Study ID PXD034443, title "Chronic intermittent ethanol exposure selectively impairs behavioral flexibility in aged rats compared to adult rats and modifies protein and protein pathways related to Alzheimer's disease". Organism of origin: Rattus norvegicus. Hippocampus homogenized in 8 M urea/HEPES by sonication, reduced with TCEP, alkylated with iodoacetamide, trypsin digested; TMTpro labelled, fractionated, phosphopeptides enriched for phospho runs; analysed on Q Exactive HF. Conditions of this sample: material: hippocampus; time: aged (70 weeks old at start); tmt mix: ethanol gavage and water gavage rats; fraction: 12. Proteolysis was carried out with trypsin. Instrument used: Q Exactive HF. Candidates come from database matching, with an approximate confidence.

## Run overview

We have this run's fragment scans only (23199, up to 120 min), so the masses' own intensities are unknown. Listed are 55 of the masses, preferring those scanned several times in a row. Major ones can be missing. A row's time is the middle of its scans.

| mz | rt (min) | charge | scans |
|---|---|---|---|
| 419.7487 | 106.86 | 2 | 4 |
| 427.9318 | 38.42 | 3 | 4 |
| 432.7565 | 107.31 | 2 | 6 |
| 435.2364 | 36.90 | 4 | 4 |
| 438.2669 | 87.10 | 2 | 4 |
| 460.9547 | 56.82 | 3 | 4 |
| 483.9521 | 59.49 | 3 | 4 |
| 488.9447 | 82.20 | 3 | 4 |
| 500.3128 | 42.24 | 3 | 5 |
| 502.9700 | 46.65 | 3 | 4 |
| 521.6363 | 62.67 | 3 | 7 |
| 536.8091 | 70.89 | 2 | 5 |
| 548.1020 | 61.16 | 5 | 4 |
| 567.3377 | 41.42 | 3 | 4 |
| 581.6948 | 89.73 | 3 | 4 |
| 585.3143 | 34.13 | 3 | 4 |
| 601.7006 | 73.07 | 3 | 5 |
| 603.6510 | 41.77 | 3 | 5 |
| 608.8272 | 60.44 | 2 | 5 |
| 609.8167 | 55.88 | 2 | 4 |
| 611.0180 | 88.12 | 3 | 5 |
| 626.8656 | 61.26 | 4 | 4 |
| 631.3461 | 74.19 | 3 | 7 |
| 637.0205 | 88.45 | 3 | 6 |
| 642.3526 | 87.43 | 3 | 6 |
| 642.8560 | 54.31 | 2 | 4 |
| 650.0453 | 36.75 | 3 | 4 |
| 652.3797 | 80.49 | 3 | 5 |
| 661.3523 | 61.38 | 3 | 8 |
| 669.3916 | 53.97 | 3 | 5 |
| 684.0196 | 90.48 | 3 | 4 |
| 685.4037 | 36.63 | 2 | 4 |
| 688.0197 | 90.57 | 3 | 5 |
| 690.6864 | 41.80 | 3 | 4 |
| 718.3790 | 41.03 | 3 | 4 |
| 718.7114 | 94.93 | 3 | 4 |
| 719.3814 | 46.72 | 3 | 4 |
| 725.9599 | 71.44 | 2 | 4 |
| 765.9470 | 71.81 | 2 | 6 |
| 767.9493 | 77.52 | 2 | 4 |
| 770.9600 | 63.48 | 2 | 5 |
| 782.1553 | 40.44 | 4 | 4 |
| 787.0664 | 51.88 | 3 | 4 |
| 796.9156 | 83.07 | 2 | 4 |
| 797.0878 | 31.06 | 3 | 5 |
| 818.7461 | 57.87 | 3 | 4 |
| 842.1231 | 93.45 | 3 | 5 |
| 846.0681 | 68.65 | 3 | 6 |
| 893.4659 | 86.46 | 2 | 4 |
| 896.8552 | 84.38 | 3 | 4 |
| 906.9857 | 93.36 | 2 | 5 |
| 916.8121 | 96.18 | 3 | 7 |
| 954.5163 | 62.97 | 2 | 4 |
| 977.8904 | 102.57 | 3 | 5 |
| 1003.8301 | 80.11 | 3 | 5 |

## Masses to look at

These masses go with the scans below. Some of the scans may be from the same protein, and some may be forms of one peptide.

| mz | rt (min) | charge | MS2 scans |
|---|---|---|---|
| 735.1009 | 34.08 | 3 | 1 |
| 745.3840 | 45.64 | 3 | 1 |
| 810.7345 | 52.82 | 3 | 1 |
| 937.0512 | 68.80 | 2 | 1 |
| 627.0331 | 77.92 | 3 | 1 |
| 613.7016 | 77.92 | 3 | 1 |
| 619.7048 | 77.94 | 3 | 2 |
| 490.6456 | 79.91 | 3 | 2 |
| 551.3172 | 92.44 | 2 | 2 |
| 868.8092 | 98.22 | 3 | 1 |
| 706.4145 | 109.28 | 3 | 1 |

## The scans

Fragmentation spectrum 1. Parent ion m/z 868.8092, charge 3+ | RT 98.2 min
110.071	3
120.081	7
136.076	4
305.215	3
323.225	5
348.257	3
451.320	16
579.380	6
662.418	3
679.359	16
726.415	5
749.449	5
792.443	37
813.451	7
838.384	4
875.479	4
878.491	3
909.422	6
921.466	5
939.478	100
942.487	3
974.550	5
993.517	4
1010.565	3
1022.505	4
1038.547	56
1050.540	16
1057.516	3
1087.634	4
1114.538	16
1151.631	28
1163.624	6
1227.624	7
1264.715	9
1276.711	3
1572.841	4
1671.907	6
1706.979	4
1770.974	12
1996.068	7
Best hit: (+304.21)-TASDLM(+15.99)VLLLLGDESM(+15.99)QK(+304.21)
ID confidence: 0.99
Source protein: Rap1 GTPase-GDP dissociation stimulator 1 (Rap1gds1, A0A0G2K1D2)
Peak identities:
305.215 → whole tag
451.320 → y1
579.380 → y2
662.418 → y3-64
679.359 → b4
726.415 → y3
749.449 → y4-64
792.443 → b5
813.451 → y4
875.479 → b6-64
878.491 → y5-64
921.466 → b6-18
939.478 → b6
942.487 → y5
974.550 → b7-64
993.517 → y6-64
1038.547 → b7
1050.540 → y7-64
1057.516 → y6
1087.634 → b8-64
1114.538 → y7
1151.631 → b8
1163.624 → y8-64
1227.624 → y8
1264.715 → b9
1276.711 → y9-64

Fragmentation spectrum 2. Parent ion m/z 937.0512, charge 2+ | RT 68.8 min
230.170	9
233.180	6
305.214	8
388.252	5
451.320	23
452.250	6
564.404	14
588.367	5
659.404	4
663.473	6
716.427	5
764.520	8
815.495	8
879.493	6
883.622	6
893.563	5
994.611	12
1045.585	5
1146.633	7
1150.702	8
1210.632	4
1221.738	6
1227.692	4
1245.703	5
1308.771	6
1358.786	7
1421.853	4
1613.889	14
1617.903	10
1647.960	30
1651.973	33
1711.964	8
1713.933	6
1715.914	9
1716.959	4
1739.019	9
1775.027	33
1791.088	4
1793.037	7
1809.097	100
Best hit: (+304.21)-M(+15.99)LSAGVTETVLK(+304.21)
ID confidence: 0.99
Source protein: Rap1 GTPase-GDP dissociation stimulator 1 (Rap1gds1, A0A0G2K1D2)
Peak identities:
305.214 → whole tag
451.320 → y1
452.250 → b1
564.404 → y2
588.367 → b3-64
659.404 → b4-64
663.473 → y3
716.427 → b5-64
764.520 → y4
815.495 → b6-64
879.493 → b6
893.563 → y5
994.611 → y6
1045.585 → b8-64
1146.633 → b9-64
1150.702 → y8
1210.632 → b9
1221.738 → y9
1245.703 → b10-64
1308.771 → y10
1358.786 → b11-64
1421.853 → y11

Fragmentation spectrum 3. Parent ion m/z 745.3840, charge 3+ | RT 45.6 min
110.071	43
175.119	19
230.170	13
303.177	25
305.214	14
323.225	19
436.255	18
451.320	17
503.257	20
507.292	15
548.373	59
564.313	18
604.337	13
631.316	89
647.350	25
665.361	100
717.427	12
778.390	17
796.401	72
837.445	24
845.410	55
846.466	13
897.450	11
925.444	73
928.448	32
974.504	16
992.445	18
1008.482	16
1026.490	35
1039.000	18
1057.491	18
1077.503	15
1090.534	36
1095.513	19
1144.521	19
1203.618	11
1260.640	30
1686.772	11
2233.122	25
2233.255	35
Best hit: (+304.21)-GQNLEEDLGHC(+57.02)EPK(+304.21)
ID confidence: 0.99
Source protein: GrpE protein homolog 1, mitochondrial (Grpel1, P97576)
Peak identities:
110.071 → imm(H)
305.214 → whole tag
451.320 → y1
548.373 → y2
604.337 → b3
717.427 → b4
837.445 → y4
846.466 → b5
928.448 → y13-17^2+
974.504 → y5
1090.534 → b7
1203.618 → b8
1260.640 → b9
1686.772 → b12

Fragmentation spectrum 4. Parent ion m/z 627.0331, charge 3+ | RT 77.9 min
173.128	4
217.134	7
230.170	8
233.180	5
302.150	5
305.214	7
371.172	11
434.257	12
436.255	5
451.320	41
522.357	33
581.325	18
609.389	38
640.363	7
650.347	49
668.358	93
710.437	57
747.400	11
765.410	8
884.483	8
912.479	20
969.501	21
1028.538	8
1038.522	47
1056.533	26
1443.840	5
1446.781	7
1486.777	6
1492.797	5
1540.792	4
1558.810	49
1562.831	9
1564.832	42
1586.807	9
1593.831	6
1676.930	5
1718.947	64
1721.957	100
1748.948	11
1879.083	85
Best hit: none found

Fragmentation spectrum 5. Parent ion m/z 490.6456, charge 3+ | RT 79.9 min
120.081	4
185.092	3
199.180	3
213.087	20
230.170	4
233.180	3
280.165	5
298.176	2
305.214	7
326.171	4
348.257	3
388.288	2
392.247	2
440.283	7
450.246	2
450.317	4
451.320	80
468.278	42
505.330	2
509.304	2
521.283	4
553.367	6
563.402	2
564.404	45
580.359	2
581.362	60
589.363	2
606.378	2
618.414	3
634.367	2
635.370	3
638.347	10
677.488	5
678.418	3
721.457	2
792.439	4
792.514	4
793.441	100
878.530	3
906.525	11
Best hit: (+304.21)-YLPDIIK(+304.21)
ID confidence: 0.50
Next best: (+304.21)-YIPDIIK(+304.21) (0.50)
Leucine and isoleucine cannot be told apart here.
Source protein: Protein phosphatase 1G (Ppm1g, F1LNI5)
Peak identities (best match):
185.092 → internal-PD-28
213.087 → internal-PD
305.214 → whole tag
326.171 → internal-LPD
440.283 → a1
451.320 → y1
468.278 → b1
553.367 → a2
564.404 → y2
581.362 → b2
677.488 → y3
678.418 → b3
792.514 → y4
793.441 → b4
878.530 → a5
906.525 → b5
Apparently also in the isolation window: (+304.21)-FGEPVLAGFAR [z=3] - y4 450.246, b2 509.304, y5 521.283, y6 634.367, b3 638.347

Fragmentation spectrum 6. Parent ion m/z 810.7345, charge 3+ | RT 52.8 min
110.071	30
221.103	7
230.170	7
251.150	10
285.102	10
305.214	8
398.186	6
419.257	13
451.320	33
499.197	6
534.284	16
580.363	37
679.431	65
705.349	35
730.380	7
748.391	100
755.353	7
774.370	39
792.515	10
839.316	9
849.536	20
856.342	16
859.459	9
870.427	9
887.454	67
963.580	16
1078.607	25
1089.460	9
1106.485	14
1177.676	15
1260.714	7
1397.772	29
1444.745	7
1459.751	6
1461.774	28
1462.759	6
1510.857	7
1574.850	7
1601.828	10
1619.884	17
Best hit: (+304.21)-NDGNC(+47.98)IHM(+15.99)VDNGIVEK(+304.21)
ID confidence: 0.90
Source protein: Rap1 GTPase-GDP dissociation stimulator 1 (Rap1gds1, A0A0G2K1D2)
Peak identities:
110.071 → imm(H)
251.150 → internal-IH
285.102 → internal-HM(+15.99)
305.214 → whole tag
398.186 → internal-IHM(+15.99)
419.257 → b1
451.320 → y1
499.197 → internal-HM(+15.99)VD
534.284 → b2
580.363 → y2
679.431 → y3
705.349 → b4
792.515 → y4
839.316 → b5-17
849.536 → y5
856.342 → b5
963.580 → y6
1078.607 → y7
1089.460 → b7-17
1106.485 → b7
1177.676 → y8
1260.714 → y9-64
1397.772 → y10-64
1444.745 → y10-17
1461.774 → y10
1510.857 → y11-64
1574.850 → y11

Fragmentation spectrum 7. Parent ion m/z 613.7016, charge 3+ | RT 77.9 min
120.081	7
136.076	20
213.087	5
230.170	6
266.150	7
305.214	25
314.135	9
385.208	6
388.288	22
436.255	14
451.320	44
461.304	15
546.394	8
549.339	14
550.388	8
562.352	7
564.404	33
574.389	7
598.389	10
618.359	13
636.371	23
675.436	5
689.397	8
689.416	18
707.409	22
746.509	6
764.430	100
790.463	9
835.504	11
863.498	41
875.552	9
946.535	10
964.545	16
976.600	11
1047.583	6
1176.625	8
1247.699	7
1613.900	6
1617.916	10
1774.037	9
Relative to scan 2, the neutral mass is about 34.00 Da lighter. Recurring here: that scan's y1 and y2. Shifted by that mass: scan 2's b9 to 1176.625.
Best hit: (+304.21)-MLSAGVTET(-18.01)VLK(+304.21)
ID confidence: 0.85
Source protein: Rap1 GTPase-GDP dissociation stimulator 1 (Rap1gds1, A0A0G2K1D2)
Peak identities:
213.087 → internal-ET(-18.01)
305.214 → whole tag
314.135 → internal-TET(-18.01)
436.255 → b1
451.320 → y1
546.394 → y2-18
549.339 → b2
564.404 → y2
618.359 → b3-18
636.371 → b3
689.397 → b4-18
707.409 → b4
746.509 → y4
764.430 → b5
835.504 → a6
863.498 → b6
875.552 → y5
946.535 → b7-18
964.545 → b7
976.600 → y6
1176.625 → b9

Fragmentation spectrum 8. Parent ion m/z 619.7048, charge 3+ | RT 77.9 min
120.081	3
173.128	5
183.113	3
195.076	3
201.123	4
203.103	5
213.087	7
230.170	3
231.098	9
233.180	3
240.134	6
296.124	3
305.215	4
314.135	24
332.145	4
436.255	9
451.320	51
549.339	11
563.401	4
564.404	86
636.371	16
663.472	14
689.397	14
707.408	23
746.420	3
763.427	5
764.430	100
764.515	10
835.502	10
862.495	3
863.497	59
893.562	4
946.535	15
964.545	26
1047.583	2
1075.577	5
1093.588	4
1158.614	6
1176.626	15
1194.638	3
Relative to scan 2, the neutral mass is about 16.00 Da lighter. Shared peaks include scan 2's y1, y2, y3, y4 and y5. Moved by the same mass: that scan's b1 to 436.255, b6 to 863.497, b9 to 1194.638.
Best hit: (+304.21)-MLSAGVTETVLK(+304.21)
ID confidence: 0.99
Source protein: Rap1 GTPase-GDP dissociation stimulator 1 (Rap1gds1, A0A0G2K1D2)
Peak identities:
173.128 → internal-LS-28
183.113 → internal-LS-18
201.123 → internal-LS
203.103 → internal-TE-28
213.087 → internal-TE-18
231.098 → internal-TE
305.215 → whole tag
314.135 → internal-TET-18
332.145 → internal-TET
436.255 → b1
451.320 → y1
549.339 → b2
564.404 → y2
636.371 → b3
663.472 → y3
689.397 → b4-18
707.408 → b4
746.420 → b5-18
764.430 → b5
764.515 → y4
835.502 → a6
863.497 → b6
893.562 → y5
946.535 → b7-18
964.545 → b7
1075.577 → b8-18
1093.588 → b8
1176.626 → b9-18
1194.638 → b9

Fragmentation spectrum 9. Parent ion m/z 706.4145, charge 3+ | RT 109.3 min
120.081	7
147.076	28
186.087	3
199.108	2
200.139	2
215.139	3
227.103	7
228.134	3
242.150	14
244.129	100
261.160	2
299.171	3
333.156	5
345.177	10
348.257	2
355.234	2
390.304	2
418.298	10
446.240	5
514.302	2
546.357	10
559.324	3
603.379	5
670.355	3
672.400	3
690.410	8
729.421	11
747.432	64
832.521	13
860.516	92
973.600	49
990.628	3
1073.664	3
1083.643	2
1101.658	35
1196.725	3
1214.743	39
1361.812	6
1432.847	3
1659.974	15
Best hit: (+304.21)-IQGSGILQLFANLLTPQ
ID confidence: 0.99
Source protein: Rap1 GTPase-GDP dissociation stimulator 1 (Rap1gds1, A0A0G2K1D2)
Peak identities:
120.081 → imm(F)
147.076 → y1
186.087 → internal-QG
199.108 → internal-TP
200.139 → internal-NL-28
215.139 → internal-LT
227.103 → y2-17
228.134 → internal-NL
242.150 → internal-LQ
244.129 → y2
261.160 → internal-LF
299.171 → internal-ANL
333.156 → internal-FAN
345.177 → y3
355.234 → internal-ILQ
390.304 → a1
418.298 → b1
446.240 → internal-LFAN
546.357 → b2
603.379 → b3
672.400 → b4-18
690.410 → b4
729.421 → b5-18
747.432 → b5
832.521 → a6
860.516 → b6
973.600 → b7
1073.664 → a8
1083.643 → b8-18
1101.658 → b8
1196.725 → b9-18
1214.743 → b9
1361.812 → b10
1432.847 → b11
1659.974 → b13

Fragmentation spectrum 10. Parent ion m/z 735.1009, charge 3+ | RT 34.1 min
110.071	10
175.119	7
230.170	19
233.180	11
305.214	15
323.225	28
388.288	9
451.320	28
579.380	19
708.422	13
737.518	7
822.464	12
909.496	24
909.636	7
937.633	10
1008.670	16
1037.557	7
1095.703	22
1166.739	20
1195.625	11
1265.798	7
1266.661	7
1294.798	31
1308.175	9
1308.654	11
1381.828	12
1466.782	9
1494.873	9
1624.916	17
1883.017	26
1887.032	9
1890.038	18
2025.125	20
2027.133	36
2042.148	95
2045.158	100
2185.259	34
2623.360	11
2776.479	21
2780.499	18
Best hit: (+304.21)-K(+304.21)SLASAQSNEQK(+304.21)
ID confidence: 0.99
Source protein: GPN-loop GTPase (Gpn1, A0A8I6ATM7)
Peak identities:
305.214 → whole tag
451.320 → y1
579.380 → y2
708.422 → y3
737.518 → b1
822.464 → y4
909.496 → y5
909.636 → a3
937.633 → b3
1008.670 → b4
1037.557 → y6
1095.703 → b5
1166.739 → b6
1195.625 → y8
1266.661 → y9
1294.798 → b7
1381.828 → b8
1466.782 → y11
1624.916 → b10

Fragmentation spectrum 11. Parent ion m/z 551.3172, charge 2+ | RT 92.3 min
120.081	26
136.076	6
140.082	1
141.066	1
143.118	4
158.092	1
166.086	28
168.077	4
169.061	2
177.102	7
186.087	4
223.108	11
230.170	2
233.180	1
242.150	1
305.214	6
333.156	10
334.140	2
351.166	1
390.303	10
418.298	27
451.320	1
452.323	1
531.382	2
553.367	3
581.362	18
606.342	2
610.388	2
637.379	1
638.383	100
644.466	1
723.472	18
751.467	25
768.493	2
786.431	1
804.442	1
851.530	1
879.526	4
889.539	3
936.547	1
Best hit: (+304.21)-LYGIQGF
ID confidence: 0.99
Source protein: GrpE protein homolog 1, mitochondrial (Grpel1, P97576)
Peak identities:
120.081 → imm(F)
136.076 → imm(Y)
158.092 → internal-QG-28
166.086 → y1
186.087 → internal-QG
223.108 → y2
242.150 → internal-IQ
305.214 → whole tag
333.156 → y3-18
334.140 → y3-17
351.166 → y3
390.303 → a1
418.298 → b1
553.367 → a2
581.362 → b2
610.388 → a3
638.383 → b3
723.472 → a4
751.467 → b4
851.530 → a5
879.526 → b5
936.547 → b6

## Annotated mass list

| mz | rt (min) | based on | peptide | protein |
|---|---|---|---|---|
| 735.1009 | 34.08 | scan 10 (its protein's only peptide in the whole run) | (+304.21)-K(+304.21)SLASAQSNEQK(+304.21) | Gpn1 (rests on one peptide) |
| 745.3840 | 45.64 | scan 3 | (+304.21)-GQNLEEDLGHC(+57.02)EPK(+304.21) | Grpel1 |
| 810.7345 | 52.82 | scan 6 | (+304.21)-NDGNC(+47.98)IHM(+15.99)VDNGIVEK(+304.21) | Rap1gds1 |
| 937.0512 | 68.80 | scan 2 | (+304.21)-M(+15.99)LSAGVTETVLK(+304.21) | Rap1gds1 |
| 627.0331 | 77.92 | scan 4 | unknown | - |
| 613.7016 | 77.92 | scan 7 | (+304.21)-MLSAGVTET(-18.01)VLK(+304.21) | Rap1gds1 |
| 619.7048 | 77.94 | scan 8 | (+304.21)-MLSAGVTETVLK(+304.21) | Rap1gds1 |
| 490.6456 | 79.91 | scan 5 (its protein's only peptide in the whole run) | (+304.21)-YLPDIIK(+304.21) (I or L uncertain) | Ppm1g (rests on one peptide) |
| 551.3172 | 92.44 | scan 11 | (+304.21)-LYGIQGF | Grpel1 |
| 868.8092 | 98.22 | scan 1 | (+304.21)-TASDLM(+15.99)VLLLLGDESM(+15.99)QK(+304.21) | Rap1gds1 |
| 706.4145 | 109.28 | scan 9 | (+304.21)-IQGSGILQLFANLLTPQ | Rap1gds1 |

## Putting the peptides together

- Scans 1, 2, 6, 7, 8 and 9: 4 peptides of Rap1 GTPase-GDP dissociation stimulator 1 (Rap1gds1, A0A0G2K1D2). These scans cover residues 45-61, 291-308, 346-361 and 398-409 of its 607 residues.
- Scans 3 and 11: 2 peptides of GrpE protein homolog 1, mitochondrial (Grpel1, P97576). These scans cover residues 37-50 and 101-107 of its 217 residues.